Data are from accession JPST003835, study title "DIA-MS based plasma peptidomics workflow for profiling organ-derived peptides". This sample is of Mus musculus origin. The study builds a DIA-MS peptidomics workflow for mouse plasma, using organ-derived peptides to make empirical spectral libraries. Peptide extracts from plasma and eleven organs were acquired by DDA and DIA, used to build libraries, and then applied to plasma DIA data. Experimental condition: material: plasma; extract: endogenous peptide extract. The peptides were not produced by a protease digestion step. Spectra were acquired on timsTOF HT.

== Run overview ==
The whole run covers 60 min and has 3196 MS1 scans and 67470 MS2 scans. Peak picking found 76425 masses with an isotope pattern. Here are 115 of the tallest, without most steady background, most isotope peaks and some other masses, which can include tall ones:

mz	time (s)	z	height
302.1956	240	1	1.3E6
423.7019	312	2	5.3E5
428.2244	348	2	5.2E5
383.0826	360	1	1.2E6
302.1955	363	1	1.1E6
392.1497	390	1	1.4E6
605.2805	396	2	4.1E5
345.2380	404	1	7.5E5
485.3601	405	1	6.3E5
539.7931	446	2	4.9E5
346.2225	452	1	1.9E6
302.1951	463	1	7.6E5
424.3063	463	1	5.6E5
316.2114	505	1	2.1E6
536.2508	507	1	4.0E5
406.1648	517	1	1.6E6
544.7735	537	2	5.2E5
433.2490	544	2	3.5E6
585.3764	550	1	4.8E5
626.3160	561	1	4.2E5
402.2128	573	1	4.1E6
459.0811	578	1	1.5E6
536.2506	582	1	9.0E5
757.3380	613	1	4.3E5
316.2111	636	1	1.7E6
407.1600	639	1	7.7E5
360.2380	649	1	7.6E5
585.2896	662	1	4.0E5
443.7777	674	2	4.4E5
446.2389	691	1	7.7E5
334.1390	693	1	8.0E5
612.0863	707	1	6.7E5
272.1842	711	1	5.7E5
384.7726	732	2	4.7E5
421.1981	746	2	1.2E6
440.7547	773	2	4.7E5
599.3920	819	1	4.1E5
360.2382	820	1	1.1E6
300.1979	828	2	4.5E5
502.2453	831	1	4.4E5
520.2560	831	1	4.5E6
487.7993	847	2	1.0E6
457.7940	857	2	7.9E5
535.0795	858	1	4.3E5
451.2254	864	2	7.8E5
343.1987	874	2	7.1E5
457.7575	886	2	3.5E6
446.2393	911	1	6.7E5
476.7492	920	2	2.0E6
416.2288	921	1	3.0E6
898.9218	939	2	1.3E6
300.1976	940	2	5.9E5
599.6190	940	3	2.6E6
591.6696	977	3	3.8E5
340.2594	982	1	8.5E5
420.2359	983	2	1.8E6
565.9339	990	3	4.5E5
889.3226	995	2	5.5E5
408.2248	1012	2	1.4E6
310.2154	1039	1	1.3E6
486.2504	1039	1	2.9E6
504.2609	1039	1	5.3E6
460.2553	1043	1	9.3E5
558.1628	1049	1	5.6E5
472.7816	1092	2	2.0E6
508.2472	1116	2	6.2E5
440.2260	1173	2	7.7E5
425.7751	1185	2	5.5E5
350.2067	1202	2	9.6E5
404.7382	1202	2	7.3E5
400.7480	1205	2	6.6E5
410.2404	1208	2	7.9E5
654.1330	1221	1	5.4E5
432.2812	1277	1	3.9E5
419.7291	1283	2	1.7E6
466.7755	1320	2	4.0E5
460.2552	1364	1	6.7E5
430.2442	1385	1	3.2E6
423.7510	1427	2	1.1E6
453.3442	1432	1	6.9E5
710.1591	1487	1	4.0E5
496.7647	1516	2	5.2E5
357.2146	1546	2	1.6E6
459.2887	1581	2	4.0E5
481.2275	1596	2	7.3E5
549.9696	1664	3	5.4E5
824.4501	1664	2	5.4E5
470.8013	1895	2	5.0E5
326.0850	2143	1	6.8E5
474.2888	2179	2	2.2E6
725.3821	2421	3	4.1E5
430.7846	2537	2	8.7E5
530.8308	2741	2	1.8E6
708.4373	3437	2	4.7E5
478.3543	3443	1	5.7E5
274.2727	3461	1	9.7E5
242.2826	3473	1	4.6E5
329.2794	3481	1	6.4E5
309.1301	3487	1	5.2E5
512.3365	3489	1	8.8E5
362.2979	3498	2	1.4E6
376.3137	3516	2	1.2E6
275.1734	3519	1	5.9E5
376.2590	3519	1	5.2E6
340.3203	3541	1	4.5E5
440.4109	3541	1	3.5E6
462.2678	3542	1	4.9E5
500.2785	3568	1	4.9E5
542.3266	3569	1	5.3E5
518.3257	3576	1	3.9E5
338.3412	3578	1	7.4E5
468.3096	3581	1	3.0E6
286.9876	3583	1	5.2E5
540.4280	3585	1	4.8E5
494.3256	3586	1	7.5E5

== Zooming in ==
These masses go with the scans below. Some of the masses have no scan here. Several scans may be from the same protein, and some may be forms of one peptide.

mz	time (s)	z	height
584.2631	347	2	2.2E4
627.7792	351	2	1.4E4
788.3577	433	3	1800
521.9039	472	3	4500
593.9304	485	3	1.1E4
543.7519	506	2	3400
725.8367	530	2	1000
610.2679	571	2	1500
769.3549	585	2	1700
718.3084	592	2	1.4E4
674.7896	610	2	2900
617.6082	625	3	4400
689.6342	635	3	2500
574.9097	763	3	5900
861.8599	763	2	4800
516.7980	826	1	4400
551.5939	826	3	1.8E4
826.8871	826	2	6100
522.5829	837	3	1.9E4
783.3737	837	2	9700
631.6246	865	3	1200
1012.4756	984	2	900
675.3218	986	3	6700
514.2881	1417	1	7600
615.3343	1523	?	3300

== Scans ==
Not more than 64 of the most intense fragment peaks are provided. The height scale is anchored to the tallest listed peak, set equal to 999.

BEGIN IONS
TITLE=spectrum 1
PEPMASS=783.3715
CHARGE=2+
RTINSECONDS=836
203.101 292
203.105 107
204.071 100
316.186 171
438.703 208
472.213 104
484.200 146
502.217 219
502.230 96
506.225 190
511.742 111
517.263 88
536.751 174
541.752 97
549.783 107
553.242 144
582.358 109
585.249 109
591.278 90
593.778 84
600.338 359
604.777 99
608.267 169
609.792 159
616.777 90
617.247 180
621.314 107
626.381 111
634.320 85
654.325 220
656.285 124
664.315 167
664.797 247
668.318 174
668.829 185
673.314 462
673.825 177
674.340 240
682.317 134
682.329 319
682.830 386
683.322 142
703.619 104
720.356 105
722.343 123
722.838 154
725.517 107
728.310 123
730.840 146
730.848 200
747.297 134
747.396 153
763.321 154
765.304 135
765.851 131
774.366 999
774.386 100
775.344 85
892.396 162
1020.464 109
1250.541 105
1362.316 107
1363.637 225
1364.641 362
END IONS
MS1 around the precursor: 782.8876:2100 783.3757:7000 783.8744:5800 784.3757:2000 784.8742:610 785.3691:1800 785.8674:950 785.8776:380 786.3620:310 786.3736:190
Peptide call: EEKDDFKQETLPS 99%
Ion assignments: 203.105 -> y2, 316.186 -> y3, 674.340 -> y6, 654.325 -> y11^2, 502.217 -> b4, 617.247 -> b5, 892.396 -> b7, 1020.464 -> b8, 1250.541 -> b10, 1363.637 -> b11, 682.317 -> b11^2, 730.848 -> b12^2, 484.200 -> b4-H2O, 747.297 -> b6-NH3, 616.777 -> b10-H2O^2, 673.314 -> b11-H2O^2, 722.343 -> b12-NH3^2, 774.366 -> precursor-H2O^2, 506.225 -> internal-KDDF, 1364.641 -> b11+i

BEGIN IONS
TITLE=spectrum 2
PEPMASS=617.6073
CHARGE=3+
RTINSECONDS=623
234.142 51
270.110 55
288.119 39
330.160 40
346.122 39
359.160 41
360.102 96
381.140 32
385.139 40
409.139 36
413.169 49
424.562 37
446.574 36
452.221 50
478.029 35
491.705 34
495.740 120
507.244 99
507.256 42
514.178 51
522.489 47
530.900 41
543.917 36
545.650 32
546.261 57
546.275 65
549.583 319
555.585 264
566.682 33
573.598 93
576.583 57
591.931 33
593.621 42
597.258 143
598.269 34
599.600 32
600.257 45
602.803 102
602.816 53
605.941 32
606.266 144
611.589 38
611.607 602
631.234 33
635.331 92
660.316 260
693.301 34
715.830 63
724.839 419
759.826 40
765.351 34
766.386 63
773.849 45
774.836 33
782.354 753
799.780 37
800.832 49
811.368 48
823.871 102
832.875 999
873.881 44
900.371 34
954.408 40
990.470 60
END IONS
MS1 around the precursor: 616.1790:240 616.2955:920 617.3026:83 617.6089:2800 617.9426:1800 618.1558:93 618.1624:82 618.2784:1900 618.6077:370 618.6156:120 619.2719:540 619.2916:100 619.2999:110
Peptide call: DATDEDLTSHMKSGESK 99%
Ion assignments: 234.142 -> y2, 507.244 -> y5, 635.331 -> y6, 766.386 -> y7, 452.221 -> y8^2, 990.470 -> y9, 495.740 -> y9^2, 546.261 -> y10^2, 602.803 -> y11^2, 660.316 -> y12^2, 724.839 -> y13^2, 782.354 -> y14^2, 832.875 -> y15^2, 555.585 -> y15^3, 288.119 -> b3, 715.830 -> y13-H2O^2, 823.871 -> y15-H2O^2, 270.110 -> b3-H2O, 385.139 -> b4-H2O, 514.178 -> b5-H2O, 800.832 -> b15-NH3^2, 611.607 -> precursor-H2O^3, 346.122 -> internal-TDE, 360.102 -> internal-DED

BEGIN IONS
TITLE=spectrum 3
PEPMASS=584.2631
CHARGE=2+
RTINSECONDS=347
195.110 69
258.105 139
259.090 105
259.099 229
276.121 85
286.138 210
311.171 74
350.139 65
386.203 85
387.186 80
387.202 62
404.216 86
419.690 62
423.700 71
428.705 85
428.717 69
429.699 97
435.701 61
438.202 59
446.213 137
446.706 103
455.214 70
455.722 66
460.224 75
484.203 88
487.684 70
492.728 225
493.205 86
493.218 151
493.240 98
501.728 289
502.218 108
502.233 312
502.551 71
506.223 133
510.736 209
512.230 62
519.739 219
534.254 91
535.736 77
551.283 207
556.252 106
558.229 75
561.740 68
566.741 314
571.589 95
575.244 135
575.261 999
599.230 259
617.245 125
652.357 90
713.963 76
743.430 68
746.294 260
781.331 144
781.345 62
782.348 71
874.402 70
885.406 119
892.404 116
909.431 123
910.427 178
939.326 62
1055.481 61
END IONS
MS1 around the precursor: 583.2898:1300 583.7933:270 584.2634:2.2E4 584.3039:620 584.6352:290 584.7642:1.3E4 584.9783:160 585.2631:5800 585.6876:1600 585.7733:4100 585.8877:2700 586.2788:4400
Relative to scan 1, the neutral mass is about 398.22 Da lighter. Shared peaks include scan 1's b4, b5 and b7. Moved by the same mass, divided by the ion's charge: that scan's y6 to 276.121 (y2 here), y11^2 to 455.214 (y7^2 here).
Peptide call: EEKDDFKQE 99%
Ion assignments: 276.121 -> y2, 404.216 -> y3, 551.283 -> y4, 781.331 -> y6, 909.431 -> y7, 455.214 -> y7^2, 519.739 -> y8^2, 259.090 -> b2, 387.186 -> b3, 502.218 -> b4, 617.245 -> b5, 892.404 -> b7, 446.706 -> b7^2, 510.736 -> b8^2, 258.105 -> y2-H2O, 386.203 -> y3-H2O, 534.254 -> y4-NH3, 446.213 -> y7-H2O^2, 484.203 -> b4-H2O, 599.230 -> b5-H2O, 746.294 -> b6-H2O, 874.402 -> b7-H2O, 501.728 -> b8-H2O^2, 575.261 -> precursor-H2O^2, 506.223 -> internal-KDDF, 502.233 -> b8-H2O^2+i

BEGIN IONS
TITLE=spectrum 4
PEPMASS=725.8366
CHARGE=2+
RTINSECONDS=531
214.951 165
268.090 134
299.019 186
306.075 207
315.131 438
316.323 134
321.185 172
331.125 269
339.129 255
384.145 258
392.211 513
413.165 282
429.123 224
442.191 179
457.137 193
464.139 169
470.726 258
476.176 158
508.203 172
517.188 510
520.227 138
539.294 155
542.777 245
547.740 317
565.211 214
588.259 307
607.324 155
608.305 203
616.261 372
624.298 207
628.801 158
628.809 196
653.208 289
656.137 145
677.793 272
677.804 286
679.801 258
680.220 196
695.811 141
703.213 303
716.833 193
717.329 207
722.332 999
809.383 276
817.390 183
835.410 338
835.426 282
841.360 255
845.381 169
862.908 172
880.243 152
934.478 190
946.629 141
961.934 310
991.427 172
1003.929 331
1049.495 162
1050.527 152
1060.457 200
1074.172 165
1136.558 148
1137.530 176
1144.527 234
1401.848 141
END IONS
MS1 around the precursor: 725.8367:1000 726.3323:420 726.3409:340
Peptide call: ADQSDVIDSQASSK 90%
Ion assignments: 392.211 -> y4, 722.332 -> y7, 835.410 -> y8, 934.478 -> y9, 1049.495 -> y10, 1136.558 -> y11, 315.131 -> b3, 517.188 -> b5, 616.261 -> b6, 817.390 -> y8-H2O, 624.298 -> y12-NH3^2, 384.145 -> b4-H2O, 588.259 -> a6, 716.833 -> precursor-H2O^2, 717.329 -> precursor-NH3^2, 331.125 -> internal-DQS

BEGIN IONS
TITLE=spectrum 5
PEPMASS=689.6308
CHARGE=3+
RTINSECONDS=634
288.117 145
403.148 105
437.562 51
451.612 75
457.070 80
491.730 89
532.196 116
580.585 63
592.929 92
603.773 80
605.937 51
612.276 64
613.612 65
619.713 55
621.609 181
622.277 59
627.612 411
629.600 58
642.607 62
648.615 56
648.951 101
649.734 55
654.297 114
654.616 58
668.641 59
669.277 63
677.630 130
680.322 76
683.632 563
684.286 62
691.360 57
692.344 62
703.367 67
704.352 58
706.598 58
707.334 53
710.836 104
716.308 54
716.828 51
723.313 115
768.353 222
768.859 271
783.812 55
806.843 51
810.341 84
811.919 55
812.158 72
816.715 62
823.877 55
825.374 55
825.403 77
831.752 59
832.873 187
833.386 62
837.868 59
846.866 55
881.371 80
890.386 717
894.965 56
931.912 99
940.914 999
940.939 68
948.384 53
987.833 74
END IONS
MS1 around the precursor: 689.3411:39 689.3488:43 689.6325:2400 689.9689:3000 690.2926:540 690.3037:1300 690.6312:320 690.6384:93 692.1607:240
Against scan 2, this peptide measures about 216.07 Da heavier. Recurring here: scan 2's b3. Moved by the same mass, divided by the ion's charge: scan 2's y5 to 723.313 (y7 here), y9^2 to 603.773 (y11^2 here), y10^2 to 654.297 (y12^2 here), y11^2 to 710.836 (y13^2 here), y12^2 to 768.353 (y14^2 here).
Peptide call: DATDEDLTSHMKSGESKES 99%
Ion assignments: 723.313 -> y7, 491.730 -> y9^2, 603.773 -> y11^2, 654.297 -> y12^2, 710.836 -> y13^2, 768.353 -> y14^2, 832.873 -> y15^2, 890.386 -> y16^2, 940.914 -> y17^2, 627.612 -> y17^3, 288.117 -> b3, 403.148 -> b4, 532.196 -> b5, 948.384 -> b9, 716.308 -> b13^2, 833.386 -> y8-H2O, 823.877 -> y15-H2O^2, 881.371 -> y16-H2O^2, 931.912 -> y17-H2O^2, 683.632 -> precursor-H2O^3, 768.859 -> y14^2+i

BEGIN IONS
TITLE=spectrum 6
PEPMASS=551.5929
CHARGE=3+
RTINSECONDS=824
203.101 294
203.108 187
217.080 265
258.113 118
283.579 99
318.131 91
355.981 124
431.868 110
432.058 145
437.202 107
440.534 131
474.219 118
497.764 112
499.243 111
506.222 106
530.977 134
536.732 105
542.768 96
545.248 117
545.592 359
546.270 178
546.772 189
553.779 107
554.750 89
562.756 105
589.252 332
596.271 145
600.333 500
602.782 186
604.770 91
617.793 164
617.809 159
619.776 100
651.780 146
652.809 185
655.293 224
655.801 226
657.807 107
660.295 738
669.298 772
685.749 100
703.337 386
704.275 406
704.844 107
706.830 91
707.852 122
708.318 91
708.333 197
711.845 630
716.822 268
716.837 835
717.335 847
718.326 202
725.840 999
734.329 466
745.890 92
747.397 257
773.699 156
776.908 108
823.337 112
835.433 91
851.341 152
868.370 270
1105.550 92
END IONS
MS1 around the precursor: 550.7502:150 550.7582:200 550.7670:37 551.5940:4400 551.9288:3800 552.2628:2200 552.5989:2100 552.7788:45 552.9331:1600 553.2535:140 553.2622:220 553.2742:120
Relative to scan 1, this peptide measures about 87.03 Da heavier. The peaks in common include that scan's y2. Moved by the same mass, divided by the ion's charge: that scan's b4 to 589.252 (b5 here), b5 to 704.275 (b6 here), b11^2 to 725.840 (b12^2 here).
Peptide call: SEEKDDFKQETLPS 99%
Ion assignments: 203.101 -> y2, 546.270 -> y5, 217.080 -> b2, 474.219 -> b4, 589.252 -> b5, 704.275 -> b6, 851.341 -> b7, 669.298 -> b11^2, 725.840 -> b12^2, 545.248 -> b9-H2O^2, 660.295 -> b11-H2O^2, 716.837 -> b12-H2O^2, 717.335 -> b12-NH3^2, 318.131 -> a3, 545.592 -> precursor-H2O^3, 506.222 -> internal-KDDF

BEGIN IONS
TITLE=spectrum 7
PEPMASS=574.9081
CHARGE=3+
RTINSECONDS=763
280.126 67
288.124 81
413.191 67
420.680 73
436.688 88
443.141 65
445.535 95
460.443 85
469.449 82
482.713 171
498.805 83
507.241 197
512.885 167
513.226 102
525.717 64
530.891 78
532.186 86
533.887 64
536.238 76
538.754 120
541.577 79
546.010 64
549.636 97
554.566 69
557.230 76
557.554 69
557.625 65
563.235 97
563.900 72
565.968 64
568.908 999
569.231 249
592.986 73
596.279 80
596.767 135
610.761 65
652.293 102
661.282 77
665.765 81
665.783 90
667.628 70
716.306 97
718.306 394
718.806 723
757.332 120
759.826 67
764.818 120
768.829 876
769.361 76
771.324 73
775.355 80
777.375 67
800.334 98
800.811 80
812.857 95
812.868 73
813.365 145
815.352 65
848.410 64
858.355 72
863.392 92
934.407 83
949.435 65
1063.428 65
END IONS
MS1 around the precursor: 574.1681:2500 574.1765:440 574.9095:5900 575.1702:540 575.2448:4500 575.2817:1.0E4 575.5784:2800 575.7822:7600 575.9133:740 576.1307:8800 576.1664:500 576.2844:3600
Compared with scan 2, this peptide measures about 128.10 Da lighter. Shared peaks include scan 2's b3. Moved by the same mass, divided by the ion's charge: scan 2's y6 to 507.241 (y5 here), y11^2 to 538.754 (y10^2 here), y12^2 to 596.279 (y11^2 here), y14^2 to 718.306 (y13^2 here), y15^2 to 768.829 (y14^2 here).
Peptide call: DATDEDLTSHMKSGES 90%
Ion assignments: 507.241 -> y5, 775.355 -> y7, 538.754 -> y10^2, 596.279 -> y11^2, 718.306 -> y13^2, 768.829 -> y14^2, 512.885 -> y14^3, 288.124 -> b3, 532.186 -> b5, 716.306 -> b13^2, 757.332 -> y7-H2O, 759.826 -> y14-H2O^2, 800.334 -> b15-H2O^2, 800.811 -> b15-NH3^2, 568.908 -> precursor-H2O^3, 569.231 -> precursor-NH3^3

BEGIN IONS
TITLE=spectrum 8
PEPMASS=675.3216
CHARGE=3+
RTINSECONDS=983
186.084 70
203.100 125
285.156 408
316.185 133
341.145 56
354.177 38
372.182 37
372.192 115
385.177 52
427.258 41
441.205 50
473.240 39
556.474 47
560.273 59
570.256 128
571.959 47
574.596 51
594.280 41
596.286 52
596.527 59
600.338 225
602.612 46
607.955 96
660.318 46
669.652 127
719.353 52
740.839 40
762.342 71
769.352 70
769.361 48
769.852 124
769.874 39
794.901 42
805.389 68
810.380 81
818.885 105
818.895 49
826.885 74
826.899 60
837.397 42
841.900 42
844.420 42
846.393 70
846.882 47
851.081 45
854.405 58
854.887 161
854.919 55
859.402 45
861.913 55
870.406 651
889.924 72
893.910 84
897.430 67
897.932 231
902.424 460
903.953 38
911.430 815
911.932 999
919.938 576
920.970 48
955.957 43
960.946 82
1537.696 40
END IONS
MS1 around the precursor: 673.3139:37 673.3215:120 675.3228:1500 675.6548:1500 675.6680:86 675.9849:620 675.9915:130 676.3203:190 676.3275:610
Compared with scan 6, this peptide measures about 371.19 Da heavier. Recurring here: that scan's y2. Shifted by that mass, divided by the ion's charge: that scan's b11^2 to 854.887 (b15^2 here), b12^2 to 911.430 (b16^2 here).
Peptide call: NAVSSEEKDDFKQETLPS 90%
Ion assignments: 203.100 -> y2, 316.185 -> y3, 826.885 -> y14^2, 870.406 -> y15^2, 919.938 -> y16^2, 186.084 -> b2, 285.156 -> b3, 372.192 -> b4, 854.887 -> b15^2, 911.430 -> b16^2, 354.177 -> b4-H2O, 441.205 -> b5-H2O, 570.256 -> b6-H2O, 902.424 -> b16-H2O^2, 669.652 -> precursor-NH3^3, 911.932 -> b16^2+i

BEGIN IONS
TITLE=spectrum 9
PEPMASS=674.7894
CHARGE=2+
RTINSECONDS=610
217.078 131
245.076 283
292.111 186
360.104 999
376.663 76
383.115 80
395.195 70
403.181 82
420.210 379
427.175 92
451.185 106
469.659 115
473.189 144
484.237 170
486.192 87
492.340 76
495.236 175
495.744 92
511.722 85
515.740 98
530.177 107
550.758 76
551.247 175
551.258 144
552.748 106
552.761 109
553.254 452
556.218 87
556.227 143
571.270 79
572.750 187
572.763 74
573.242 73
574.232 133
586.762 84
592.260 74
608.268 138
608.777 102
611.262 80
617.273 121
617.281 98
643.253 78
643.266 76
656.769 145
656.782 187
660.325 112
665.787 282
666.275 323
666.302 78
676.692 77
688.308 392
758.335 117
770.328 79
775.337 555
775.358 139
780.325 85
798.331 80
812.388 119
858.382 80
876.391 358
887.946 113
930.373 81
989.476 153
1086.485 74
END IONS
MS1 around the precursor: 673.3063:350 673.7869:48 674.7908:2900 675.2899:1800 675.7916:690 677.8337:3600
Peptide call: DEDLTSHMKSGE 99%
Ion assignments: 292.111 -> y3, 420.210 -> y4, 551.247 -> y5, 688.308 -> y6, 775.337 -> y7, 876.391 -> y8, 989.476 -> y9, 495.236 -> y9^2, 552.748 -> y10^2, 617.273 -> y11^2, 245.076 -> b2, 360.104 -> b3, 473.189 -> b4, 574.232 -> b5, 798.331 -> b7, 572.750 -> b10^2, 403.181 -> y4-NH3, 858.382 -> y8-H2O, 1086.485 -> y10-H2O, 608.268 -> y11-H2O^2, 556.227 -> b5-H2O, 643.253 -> b6-H2O, 780.325 -> b7-H2O, 592.260 -> b11-H2O^2, 217.078 -> a2, 770.328 -> a7, 665.787 -> precursor-H2O^2, 666.275 -> precursor-NH3^2, 484.237 -> internal-SHMK

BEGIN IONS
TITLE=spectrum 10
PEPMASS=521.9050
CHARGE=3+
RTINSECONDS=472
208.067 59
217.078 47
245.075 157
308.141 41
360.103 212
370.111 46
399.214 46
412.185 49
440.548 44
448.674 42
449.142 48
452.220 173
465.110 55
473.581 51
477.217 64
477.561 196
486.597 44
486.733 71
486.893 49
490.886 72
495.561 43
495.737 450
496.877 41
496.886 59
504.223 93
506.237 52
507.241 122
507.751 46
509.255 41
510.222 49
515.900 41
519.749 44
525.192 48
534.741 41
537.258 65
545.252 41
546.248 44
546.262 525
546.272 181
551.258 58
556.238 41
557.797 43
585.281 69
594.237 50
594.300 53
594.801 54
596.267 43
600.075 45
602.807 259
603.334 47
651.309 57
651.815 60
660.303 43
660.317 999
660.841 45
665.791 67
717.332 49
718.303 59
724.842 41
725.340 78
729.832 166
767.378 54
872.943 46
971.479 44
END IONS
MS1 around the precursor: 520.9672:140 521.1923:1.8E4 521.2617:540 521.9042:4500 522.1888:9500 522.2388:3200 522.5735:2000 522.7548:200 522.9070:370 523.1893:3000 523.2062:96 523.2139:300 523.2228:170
Against scan 9, the neutral mass is about 215.13 Da heavier. Recurring here: scan 9's b2 and b3. Shifted by that mass, divided by the ion's charge: scan 9's y3 to 507.241 (y5 here), y9^2 to 602.807 (y11^2 here), y10^2 to 660.317 (y12^2 here), y11^2 to 724.842 (y13^2 here).
Peptide call: DEDLTSHMKSGESK 99%
Ion assignments: 507.241 -> y5, 452.220 -> y8^2, 495.737 -> y9^2, 546.262 -> y10^2, 602.807 -> y11^2, 660.317 -> y12^2, 440.548 -> y12^3, 724.842 -> y13^2, 245.075 -> b2, 360.103 -> b3, 665.791 -> b12^2, 486.733 -> y9-H2O^2, 537.258 -> y10-H2O^2, 594.300 -> y11-NH3^2, 651.309 -> y12-H2O^2, 651.815 -> y12-NH3^2, 217.078 -> a2, 515.900 -> precursor-H2O^3, 594.801 -> y11-NH3^2+i

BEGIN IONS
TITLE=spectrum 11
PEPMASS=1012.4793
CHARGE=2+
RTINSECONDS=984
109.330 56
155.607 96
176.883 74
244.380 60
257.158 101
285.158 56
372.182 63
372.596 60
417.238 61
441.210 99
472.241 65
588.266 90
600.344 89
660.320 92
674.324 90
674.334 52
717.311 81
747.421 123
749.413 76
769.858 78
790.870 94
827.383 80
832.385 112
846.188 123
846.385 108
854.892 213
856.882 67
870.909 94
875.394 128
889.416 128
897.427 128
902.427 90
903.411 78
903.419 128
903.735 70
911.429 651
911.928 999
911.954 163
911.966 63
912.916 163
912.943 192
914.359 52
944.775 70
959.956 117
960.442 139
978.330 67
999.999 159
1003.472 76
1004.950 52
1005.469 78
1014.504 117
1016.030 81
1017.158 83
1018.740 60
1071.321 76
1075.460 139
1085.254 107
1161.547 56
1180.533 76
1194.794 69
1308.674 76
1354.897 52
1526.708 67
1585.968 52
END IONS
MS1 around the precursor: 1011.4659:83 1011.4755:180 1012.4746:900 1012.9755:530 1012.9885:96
The same neutral mass as scan 8, in a different charge state and at about the same time. Shared peaks include that scan's b3, b4, b15^2 and b16^2.
Peptide call: NAVSSEEKDDFKQETLPS 99%
Ion assignments: 417.238 -> y4, 674.334 -> y6, 285.158 -> b3, 372.182 -> b4, 588.266 -> b6, 717.311 -> b7, 960.442 -> b9, 1075.460 -> b10, 854.892 -> b15^2, 911.429 -> b16^2, 959.956 -> b17^2, 1161.547 -> y10-H2O, 441.210 -> b5-H2O, 827.383 -> b8-H2O, 846.385 -> b15-NH3^2, 902.427 -> b16-H2O^2, 257.158 -> a3, 1003.472 -> precursor-H2O^2, 472.241 -> internal-QETL, 911.928 -> b16^2+i

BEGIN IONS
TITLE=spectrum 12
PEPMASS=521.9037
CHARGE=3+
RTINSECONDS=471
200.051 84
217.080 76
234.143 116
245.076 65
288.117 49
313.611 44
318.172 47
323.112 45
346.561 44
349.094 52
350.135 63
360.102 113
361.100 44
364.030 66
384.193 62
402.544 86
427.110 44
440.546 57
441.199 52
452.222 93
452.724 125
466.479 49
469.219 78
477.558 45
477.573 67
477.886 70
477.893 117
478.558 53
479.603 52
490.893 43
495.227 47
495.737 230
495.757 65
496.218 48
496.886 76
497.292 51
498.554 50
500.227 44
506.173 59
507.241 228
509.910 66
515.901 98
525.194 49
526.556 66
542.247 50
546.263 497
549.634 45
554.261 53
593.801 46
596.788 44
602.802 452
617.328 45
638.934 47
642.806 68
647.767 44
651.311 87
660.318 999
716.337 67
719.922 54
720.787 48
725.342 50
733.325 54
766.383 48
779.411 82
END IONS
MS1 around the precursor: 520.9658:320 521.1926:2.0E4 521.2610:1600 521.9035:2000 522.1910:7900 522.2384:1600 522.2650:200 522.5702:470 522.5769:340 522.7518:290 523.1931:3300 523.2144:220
The same precursor as scan 10 and at about the same time. Shared peaks include that scan's b3, y5, y8^2, y9^2, y10^2, y11^2, y12^2 and y12^3.
Peptide call: DEDLTSHMKSGESK 99%
Ion assignments: 234.143 -> y2, 507.241 -> y5, 318.172 -> y6^2, 766.383 -> y7, 452.222 -> y8^2, 495.737 -> y9^2, 546.263 -> y10^2, 602.802 -> y11^2, 660.318 -> y12^2, 440.546 -> y12^3, 245.076 -> b2, 360.102 -> b3, 617.328 -> y6-H2O, 593.801 -> y11-H2O^2, 651.311 -> y12-H2O^2, 217.080 -> a2, 515.901 -> precursor-H2O^3

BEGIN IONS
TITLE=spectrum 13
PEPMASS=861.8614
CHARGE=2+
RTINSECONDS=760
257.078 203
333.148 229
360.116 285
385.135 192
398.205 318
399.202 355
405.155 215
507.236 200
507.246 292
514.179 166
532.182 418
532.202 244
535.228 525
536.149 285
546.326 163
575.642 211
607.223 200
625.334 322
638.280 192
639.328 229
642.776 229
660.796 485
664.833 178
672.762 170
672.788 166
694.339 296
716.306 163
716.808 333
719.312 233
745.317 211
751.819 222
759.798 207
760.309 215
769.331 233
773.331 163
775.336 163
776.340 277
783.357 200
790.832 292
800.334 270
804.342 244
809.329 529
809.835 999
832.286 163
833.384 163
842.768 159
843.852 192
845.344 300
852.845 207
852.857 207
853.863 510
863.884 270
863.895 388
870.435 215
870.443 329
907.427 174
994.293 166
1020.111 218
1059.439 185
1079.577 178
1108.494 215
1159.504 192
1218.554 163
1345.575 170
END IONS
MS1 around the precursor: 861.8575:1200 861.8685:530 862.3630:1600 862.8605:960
Same neutral mass as scan 7, in a different charge state and at about the same time. Shared peaks include that scan's b5, b13^2 and y5.
Peptide call: DATDEDLTSHMKSGES 99%
Ion assignments: 507.236 -> y5, 638.280 -> y6, 775.336 -> y7, 660.796 -> y12^2, 804.342 -> y15^2, 532.182 -> b5, 760.309 -> b7, 672.788 -> b12^2, 716.306 -> b13^2, 809.329 -> b15^2, 845.344 -> y8-NH3, 385.135 -> b4-H2O, 514.179 -> b5-H2O, 800.334 -> b15-H2O^2, 852.857 -> precursor-H2O^2, 809.835 -> b15^2+i

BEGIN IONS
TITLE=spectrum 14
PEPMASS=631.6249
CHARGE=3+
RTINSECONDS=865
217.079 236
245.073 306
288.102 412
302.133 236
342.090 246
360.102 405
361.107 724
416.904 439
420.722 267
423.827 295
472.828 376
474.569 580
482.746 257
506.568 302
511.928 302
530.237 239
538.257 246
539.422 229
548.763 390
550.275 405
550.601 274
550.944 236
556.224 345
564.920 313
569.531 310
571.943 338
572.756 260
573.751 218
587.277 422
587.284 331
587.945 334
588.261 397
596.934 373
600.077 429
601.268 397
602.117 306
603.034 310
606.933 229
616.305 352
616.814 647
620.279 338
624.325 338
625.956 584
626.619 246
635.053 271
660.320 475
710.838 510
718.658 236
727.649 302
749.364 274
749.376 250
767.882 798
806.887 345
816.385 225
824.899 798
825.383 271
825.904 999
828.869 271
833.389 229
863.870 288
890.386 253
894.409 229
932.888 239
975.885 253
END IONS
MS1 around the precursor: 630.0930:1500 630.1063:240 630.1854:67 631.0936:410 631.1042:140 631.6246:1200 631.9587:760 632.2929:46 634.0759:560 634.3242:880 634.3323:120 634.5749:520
Against scan 10, the neutral mass is about 329.16 Da heavier. The peaks in common include that scan's b2 and b3. Moved by the same mass, divided by the ion's charge: that scan's y9^2 to 660.320 (y12^2 here), y10^2 to 710.838 (y13^2 here), y12^2 to 824.899 (y15^2 here).
Peptide call: DEDLTSHMKSGESKESL 90%
Ion assignments: 749.364 -> y7, 482.746 -> y9^2, 660.320 -> y12^2, 710.838 -> y13^2, 824.899 -> y15^2, 245.073 -> b2, 360.102 -> b3, 572.756 -> b10^2, 601.268 -> b11^2, 816.385 -> y15-NH3^2, 342.090 -> b3-H2O, 556.224 -> b5-H2O, 828.869 -> b15-H2O^2, 217.079 -> a2, 625.956 -> precursor-NH3^3

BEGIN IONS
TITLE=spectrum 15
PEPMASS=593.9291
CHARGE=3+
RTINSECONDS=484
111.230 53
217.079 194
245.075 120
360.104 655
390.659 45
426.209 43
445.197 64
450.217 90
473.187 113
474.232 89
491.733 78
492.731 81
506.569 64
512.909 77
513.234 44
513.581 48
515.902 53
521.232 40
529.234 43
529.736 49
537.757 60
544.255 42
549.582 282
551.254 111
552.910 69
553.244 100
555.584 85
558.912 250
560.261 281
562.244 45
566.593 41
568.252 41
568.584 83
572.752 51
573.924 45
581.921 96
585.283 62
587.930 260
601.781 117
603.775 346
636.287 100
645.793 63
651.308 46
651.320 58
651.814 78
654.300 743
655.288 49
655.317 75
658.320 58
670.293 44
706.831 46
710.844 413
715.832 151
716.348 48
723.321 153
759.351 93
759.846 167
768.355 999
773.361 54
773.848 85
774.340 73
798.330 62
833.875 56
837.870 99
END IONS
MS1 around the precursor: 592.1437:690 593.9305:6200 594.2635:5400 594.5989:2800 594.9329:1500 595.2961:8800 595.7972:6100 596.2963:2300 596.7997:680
Compared with scan 14, the neutral mass is about 113.09 Da lighter. Recurring here: scan 14's b2, b3 and b10^2. Shifted by that mass, divided by the ion's charge: scan 14's y7 to 636.287 (y6 here), y9^2 to 426.209 (y8^2 here), y12^2 to 603.775 (y11^2 here), y13^2 to 654.300 (y12^2 here), y15^2 to 768.355 (y14^2 here).
Peptide call: DEDLTSHMKSGESKES 99%
Ion assignments: 450.217 -> y4, 636.287 -> y6, 723.321 -> y7, 426.209 -> y8^2, 491.733 -> y9^2, 560.261 -> y10^2, 603.775 -> y11^2, 654.300 -> y12^2, 710.844 -> y13^2, 474.232 -> y13^3, 768.355 -> y14^2, 555.584 -> y15^3, 245.075 -> b2, 360.104 -> b3, 473.187 -> b4, 798.330 -> b7, 529.234 -> b9^2, 572.752 -> b10^2, 773.361 -> b14^2, 837.870 -> b15^2, 562.244 -> y5-NH3, 551.254 -> y10-H2O^2, 645.793 -> y12-NH3^2, 759.351 -> y14-H2O^2, 759.846 -> y14-NH3^2, 390.659 -> b7-H2O^2, 217.079 -> a2, 445.197 -> a4, 587.930 -> precursor-H2O^3, 529.736 -> b9^2+i

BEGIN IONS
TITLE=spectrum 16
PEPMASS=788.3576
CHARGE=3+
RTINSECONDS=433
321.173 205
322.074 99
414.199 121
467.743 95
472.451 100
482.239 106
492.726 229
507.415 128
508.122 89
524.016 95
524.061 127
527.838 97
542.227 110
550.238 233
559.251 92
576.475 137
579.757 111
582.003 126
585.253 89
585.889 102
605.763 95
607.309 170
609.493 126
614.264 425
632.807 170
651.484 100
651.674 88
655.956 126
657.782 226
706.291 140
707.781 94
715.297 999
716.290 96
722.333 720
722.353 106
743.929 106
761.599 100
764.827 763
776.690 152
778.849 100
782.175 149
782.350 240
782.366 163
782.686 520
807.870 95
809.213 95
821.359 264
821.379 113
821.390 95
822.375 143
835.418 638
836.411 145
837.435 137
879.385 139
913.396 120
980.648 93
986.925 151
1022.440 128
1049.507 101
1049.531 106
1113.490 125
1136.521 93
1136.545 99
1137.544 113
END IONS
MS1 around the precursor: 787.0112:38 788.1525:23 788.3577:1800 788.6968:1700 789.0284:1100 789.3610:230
Against scan 4, the neutral mass is about 912.39 Da heavier. Shared peaks include scan 4's y7, y8, y10 and y11.
Peptide call: HSKESQESADQSDVIDSQASSK 99%
Ion assignments: 321.173 -> y3, 607.309 -> y6, 722.333 -> y7, 835.418 -> y8, 467.743 -> y9^2, 1049.507 -> y10, 1136.545 -> y11, 632.807 -> y12^2, 1113.490 -> y21^2, 482.239 -> b4, 913.396 -> b8, 492.726 -> b9^2, 550.238 -> b10^2, 614.264 -> b11^2, 657.782 -> b12^2, 715.297 -> b13^2, 764.827 -> b14^2, 821.379 -> b15^2, 605.763 -> b11-NH3^2, 706.291 -> b13-H2O^2, 782.350 -> precursor-H2O^3, 782.686 -> precursor-NH3^3, 1137.544 -> y11+i

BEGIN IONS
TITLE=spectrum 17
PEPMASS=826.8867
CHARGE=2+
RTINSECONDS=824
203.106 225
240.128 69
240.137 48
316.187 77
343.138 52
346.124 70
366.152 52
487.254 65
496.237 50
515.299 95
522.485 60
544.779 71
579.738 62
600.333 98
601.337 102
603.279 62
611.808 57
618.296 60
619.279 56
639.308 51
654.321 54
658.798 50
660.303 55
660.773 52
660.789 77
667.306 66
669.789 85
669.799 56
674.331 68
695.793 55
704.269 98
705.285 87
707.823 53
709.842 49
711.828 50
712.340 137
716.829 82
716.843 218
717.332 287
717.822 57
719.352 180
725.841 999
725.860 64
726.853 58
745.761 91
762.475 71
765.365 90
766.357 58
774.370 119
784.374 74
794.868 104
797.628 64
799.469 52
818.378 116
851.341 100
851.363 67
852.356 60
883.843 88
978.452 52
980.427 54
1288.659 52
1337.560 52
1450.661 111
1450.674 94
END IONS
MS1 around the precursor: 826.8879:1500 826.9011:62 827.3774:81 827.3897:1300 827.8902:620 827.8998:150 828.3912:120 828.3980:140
The same neutral mass as scan 6, in a different charge state and at about the same time. The peaks in common include scan 6's b6, b7, b12^2 and y2.
Peptide call: SEEKDDFKQETLPS 99%
Ion assignments: 203.106 -> y2, 316.187 -> y3, 674.331 -> y6, 654.321 -> y11^2, 346.124 -> b3, 704.269 -> b6, 851.341 -> b7, 1337.560 -> b11, 1450.674 -> b12, 725.841 -> b12^2, 774.370 -> b13^2, 709.842 -> y12-H2O^2, 660.303 -> b11-H2O^2, 660.789 -> b11-NH3^2, 716.829 -> b12-H2O^2, 717.332 -> b12-NH3^2, 765.365 -> b13-H2O^2, 818.378 -> precursor-NH3^2, 487.254 -> internal-KQET

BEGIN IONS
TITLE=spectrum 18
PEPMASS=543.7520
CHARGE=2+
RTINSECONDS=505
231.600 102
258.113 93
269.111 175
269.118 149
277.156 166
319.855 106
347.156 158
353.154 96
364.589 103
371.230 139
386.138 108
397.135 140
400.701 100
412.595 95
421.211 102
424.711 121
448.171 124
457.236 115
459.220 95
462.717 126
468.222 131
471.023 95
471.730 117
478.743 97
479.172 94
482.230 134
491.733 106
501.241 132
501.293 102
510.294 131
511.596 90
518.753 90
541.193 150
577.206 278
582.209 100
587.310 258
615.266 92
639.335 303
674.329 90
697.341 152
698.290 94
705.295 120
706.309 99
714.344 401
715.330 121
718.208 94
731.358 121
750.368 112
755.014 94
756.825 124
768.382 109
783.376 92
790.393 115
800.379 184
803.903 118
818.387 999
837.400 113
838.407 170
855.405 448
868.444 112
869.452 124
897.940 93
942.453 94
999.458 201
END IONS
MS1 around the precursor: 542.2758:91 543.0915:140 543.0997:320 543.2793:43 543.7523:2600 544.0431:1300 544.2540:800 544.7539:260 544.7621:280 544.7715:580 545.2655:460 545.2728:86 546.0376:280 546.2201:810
Peptide call: SGSSEEKLYS 99%
Ion assignments: 269.111 -> y2, 510.294 -> y4, 639.335 -> y5, 768.382 -> y6, 855.405 -> y7, 942.453 -> y8, 471.730 -> y8^2, 999.458 -> y9, 448.171 -> b5, 577.206 -> b6, 705.295 -> b7, 353.154 -> b7^2, 818.387 -> b8, 750.368 -> y6-H2O, 837.400 -> y7-H2O, 462.717 -> y8-H2O^2, 800.379 -> b8-H2O, 482.230 -> b9-H2O^2, 790.393 -> a8, 277.156 -> internal-LY, 371.230 -> internal-EKL

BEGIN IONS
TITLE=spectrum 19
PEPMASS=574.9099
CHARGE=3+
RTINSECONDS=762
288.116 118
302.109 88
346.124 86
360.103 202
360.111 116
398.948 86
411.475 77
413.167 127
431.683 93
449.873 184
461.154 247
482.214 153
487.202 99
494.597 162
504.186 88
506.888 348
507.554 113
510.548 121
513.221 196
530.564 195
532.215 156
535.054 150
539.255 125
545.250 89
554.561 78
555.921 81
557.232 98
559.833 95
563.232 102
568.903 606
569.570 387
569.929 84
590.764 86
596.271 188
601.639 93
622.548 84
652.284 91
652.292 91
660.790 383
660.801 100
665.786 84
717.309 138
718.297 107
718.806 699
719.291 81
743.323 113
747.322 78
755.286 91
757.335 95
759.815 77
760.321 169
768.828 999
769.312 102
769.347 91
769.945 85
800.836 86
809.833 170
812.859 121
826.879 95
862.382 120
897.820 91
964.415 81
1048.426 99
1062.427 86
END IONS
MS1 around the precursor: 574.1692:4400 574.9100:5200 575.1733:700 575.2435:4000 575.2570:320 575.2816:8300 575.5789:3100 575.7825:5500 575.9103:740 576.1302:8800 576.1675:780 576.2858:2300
The same precursor as scan 7 and at about the same time. The peaks in common include scan 7's b3, y11^2, y13^2 and y14^2.
Peptide call: DATDEDLTSHMKSGES 90%
Ion assignments: 862.382 -> y8, 431.683 -> y8^2, 482.214 -> y9^2, 596.271 -> y11^2, 660.790 -> y12^2, 718.297 -> y13^2, 768.828 -> y14^2, 288.116 -> b3, 757.335 -> y7-H2O, 652.284 -> y12-NH3^2, 759.815 -> y14-H2O^2, 760.321 -> y14-NH3^2, 800.836 -> b15-NH3^2, 568.903 -> precursor-H2O^3, 346.124 -> internal-TDE, 360.103 -> internal-DED, 461.154 -> internal-TDED

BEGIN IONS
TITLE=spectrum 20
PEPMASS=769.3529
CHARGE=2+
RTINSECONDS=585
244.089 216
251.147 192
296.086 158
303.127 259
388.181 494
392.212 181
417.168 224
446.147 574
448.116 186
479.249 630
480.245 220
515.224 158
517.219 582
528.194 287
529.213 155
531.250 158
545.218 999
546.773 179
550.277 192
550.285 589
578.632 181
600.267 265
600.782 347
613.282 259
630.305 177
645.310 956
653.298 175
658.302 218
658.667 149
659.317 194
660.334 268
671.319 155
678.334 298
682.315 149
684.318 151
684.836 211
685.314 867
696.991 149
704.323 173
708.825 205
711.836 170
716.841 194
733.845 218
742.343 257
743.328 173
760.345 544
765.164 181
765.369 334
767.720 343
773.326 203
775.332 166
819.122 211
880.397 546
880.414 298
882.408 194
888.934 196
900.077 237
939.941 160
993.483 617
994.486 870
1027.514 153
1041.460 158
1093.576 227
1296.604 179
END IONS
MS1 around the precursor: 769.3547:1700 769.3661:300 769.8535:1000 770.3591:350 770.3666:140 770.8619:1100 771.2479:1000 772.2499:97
Peptide call: DQSDVIDSQASSKAS 99%
Ion assignments: 392.212 -> y4, 479.249 -> y5, 550.285 -> y6, 678.334 -> y7, 765.369 -> y8, 880.397 -> y9, 993.483 -> y10, 546.773 -> y11^2, 711.836 -> y14^2, 244.089 -> b2, 446.147 -> b4, 545.218 -> b5, 658.302 -> b6, 773.326 -> b7, 716.841 -> b14^2, 660.334 -> y7-H2O, 528.194 -> b5-NH3, 1041.460 -> b10-H2O, 303.127 -> a3, 517.219 -> a5, 630.305 -> a6, 760.345 -> precursor-H2O^2

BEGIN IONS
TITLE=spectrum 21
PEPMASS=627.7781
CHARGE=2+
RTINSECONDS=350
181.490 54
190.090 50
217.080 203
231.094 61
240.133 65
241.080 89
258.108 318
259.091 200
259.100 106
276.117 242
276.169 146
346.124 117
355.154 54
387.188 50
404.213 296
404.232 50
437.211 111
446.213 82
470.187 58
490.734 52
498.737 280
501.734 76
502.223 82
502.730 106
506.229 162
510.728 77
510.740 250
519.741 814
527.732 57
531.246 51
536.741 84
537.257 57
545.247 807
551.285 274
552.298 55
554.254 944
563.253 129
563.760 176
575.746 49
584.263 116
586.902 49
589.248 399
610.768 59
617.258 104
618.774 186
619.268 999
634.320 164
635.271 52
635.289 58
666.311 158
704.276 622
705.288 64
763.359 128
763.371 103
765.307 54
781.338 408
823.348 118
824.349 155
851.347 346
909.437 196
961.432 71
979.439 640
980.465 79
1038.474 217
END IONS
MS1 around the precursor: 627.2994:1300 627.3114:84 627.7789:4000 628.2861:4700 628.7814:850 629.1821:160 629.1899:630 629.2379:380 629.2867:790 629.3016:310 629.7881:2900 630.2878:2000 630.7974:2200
Relative to scan 3, this peptide measures about 87.03 Da heavier. Recurring here: scan 3's y2, y3, y4, y6, y7 and y8^2. Shifted by that mass, divided by the ion's charge: that scan's b2 to 346.124 (b3 here), b4 to 589.248 (b5 here), b5 to 704.276 (b6 here), b7 to 979.439 (b8 here), b8^2 to 554.254 (b9^2 here).
Peptide call: SEEKDDFKQE 99%
Ion assignments: 276.117 -> y2, 404.213 -> y3, 551.285 -> y4, 666.311 -> y5, 781.338 -> y6, 909.437 -> y7, 1038.474 -> y8, 519.741 -> y8^2, 584.263 -> y9^2, 217.080 -> b2, 346.124 -> b3, 589.248 -> b5, 704.276 -> b6, 851.347 -> b7, 979.439 -> b8, 554.254 -> b9^2, 258.108 -> y2-H2O, 259.091 -> y2-NH3, 387.188 -> y3-NH3, 446.213 -> y7-H2O^2, 510.740 -> y8-H2O^2, 575.746 -> y9-NH3^2, 961.432 -> b8-H2O, 545.247 -> b9-H2O^2, 823.348 -> a7, 618.774 -> precursor-H2O^2, 619.268 -> precursor-NH3^2, 276.169 -> internal-FK, 404.232 -> internal-FKQ, 506.229 -> internal-KDDF

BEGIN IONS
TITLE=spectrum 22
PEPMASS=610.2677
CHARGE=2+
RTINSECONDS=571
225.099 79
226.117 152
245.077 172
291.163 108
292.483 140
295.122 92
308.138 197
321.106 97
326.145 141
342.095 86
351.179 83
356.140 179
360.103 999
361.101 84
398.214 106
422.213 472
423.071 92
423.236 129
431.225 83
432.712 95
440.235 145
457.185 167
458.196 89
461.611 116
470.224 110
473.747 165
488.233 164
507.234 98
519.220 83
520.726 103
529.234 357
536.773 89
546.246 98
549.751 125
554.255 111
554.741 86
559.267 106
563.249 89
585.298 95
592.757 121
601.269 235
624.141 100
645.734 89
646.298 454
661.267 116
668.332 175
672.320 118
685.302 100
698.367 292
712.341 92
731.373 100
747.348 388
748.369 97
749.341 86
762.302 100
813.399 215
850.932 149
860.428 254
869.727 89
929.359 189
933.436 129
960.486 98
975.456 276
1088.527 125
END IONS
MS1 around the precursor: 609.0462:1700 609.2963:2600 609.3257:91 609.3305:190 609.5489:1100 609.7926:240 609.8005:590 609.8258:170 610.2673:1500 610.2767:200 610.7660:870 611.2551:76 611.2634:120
Relative to scan 9, this peptide measures about 129.04 Da lighter. Shared peaks include that scan's b2 and b3. Shifted by that mass: that scan's y4 to 291.163 (y3 here), y5 to 422.213 (y4 here), y6 to 559.267 (y5 here), y7 to 646.298 (y6 here), y8 to 747.348 (y7 here).
Peptide call: DEDLTSHMKSG 99%
Ion assignments: 291.163 -> y3, 422.213 -> y4, 559.267 -> y5, 646.298 -> y6, 747.348 -> y7, 860.428 -> y8, 975.456 -> y9, 488.233 -> y9^2, 245.077 -> b2, 360.103 -> b3, 661.267 -> b6, 929.359 -> b8, 529.234 -> b9^2, 342.095 -> b3-H2O, 520.726 -> b9-NH3^2, 601.269 -> precursor-H2O^2, 225.099 -> internal-SH, 308.138 -> internal-TSH-H2O, 326.145 -> internal-TSH, 356.140 -> internal-SHM, 457.185 -> internal-TSHM

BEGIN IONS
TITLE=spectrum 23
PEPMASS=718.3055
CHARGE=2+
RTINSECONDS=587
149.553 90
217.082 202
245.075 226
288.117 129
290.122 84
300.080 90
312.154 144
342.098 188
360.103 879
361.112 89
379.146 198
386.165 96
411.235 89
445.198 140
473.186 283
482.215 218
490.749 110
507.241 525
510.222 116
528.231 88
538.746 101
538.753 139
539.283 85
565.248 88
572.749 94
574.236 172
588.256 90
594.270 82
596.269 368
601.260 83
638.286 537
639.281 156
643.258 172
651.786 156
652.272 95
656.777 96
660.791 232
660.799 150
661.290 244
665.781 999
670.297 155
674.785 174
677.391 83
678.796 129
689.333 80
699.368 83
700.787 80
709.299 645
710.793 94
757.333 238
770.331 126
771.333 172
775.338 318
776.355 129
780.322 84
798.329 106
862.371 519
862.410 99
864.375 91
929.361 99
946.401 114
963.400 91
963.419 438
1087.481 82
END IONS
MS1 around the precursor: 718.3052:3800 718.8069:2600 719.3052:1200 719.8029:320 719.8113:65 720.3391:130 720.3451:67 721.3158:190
Compared with scan 9, this peptide measures about 87.03 Da heavier. Shared peaks include scan 9's b2, b3, b4, b5, b7 and b10^2. Shifted by that mass: scan 9's y3 to 379.146 (y4 here), y4 to 507.241 (y5 here), y5 to 638.286 (y6 here), y6 to 775.338 (y7 here), y7 to 862.371 (y8 here).
Peptide call: DEDLTSHMKSGES 99%
Ion assignments: 379.146 -> y4, 507.241 -> y5, 638.286 -> y6, 775.338 -> y7, 862.371 -> y8, 963.419 -> y9, 482.215 -> y9^2, 538.753 -> y10^2, 596.269 -> y11^2, 660.791 -> y12^2, 245.075 -> b2, 360.103 -> b3, 473.186 -> b4, 574.236 -> b5, 798.329 -> b7, 929.361 -> b8, 572.749 -> b10^2, 601.260 -> b11^2, 665.781 -> b12^2, 757.333 -> y7-H2O, 946.401 -> y9-NH3, 651.786 -> y12-H2O^2, 652.272 -> y12-NH3^2, 643.258 -> b6-H2O, 780.322 -> b7-H2O, 656.777 -> b12-H2O^2, 217.082 -> a2, 770.331 -> a7, 709.299 -> precursor-H2O^2, 661.290 -> y12^2+i

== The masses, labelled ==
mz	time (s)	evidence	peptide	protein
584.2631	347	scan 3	EEKDDFKQE	Spp1
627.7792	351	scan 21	SEEKDDFKQE	Spp1
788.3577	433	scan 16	HSKESQESADQSDVIDSQASSK	Spp1
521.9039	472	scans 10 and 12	DEDLTSHMKSGESK	Spp1
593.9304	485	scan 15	DEDLTSHMKSGESKES	Spp1
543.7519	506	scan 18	SGSSEEKLYS	Spp1
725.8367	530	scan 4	ADQSDVIDSQASSK	Spp1
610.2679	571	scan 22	DEDLTSHMKSG	Spp1
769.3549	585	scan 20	DQSDVIDSQASSKAS	Spp1
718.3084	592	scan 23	DEDLTSHMKSGES	Spp1
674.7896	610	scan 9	DEDLTSHMKSGE	Spp1
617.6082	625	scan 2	DATDEDLTSHMKSGESK	Spp1
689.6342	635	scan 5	DATDEDLTSHMKSGESKES	Spp1
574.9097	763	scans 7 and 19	DATDEDLTSHMKSGES	Spp1
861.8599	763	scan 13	DATDEDLTSHMKSGES	Spp1
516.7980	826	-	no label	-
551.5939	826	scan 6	SEEKDDFKQETLPS	Spp1
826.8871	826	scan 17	SEEKDDFKQETLPS	Spp1
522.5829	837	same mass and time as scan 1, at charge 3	EEKDDFKQETLPS	Spp1
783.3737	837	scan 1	EEKDDFKQETLPS	Spp1
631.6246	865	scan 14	DEDLTSHMKSGESKESL	Spp1
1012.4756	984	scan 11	NAVSSEEKDDFKQETLPS	Spp1
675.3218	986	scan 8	NAVSSEEKDDFKQETLPS	Spp1
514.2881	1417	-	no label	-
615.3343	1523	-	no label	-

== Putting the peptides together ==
- Scans 1, 2, 3, 4, 5, 6, 7, 8, 9, 10, 11, 12, 13, 14, 15, 16, 17, 18, 19, 20, 21, 22 and 23: 18 peptides of Osteopontin (Spp1, P10923). These scans cover residues 24-33, 58-75, 168-187 and 227-250 of its 294 residues.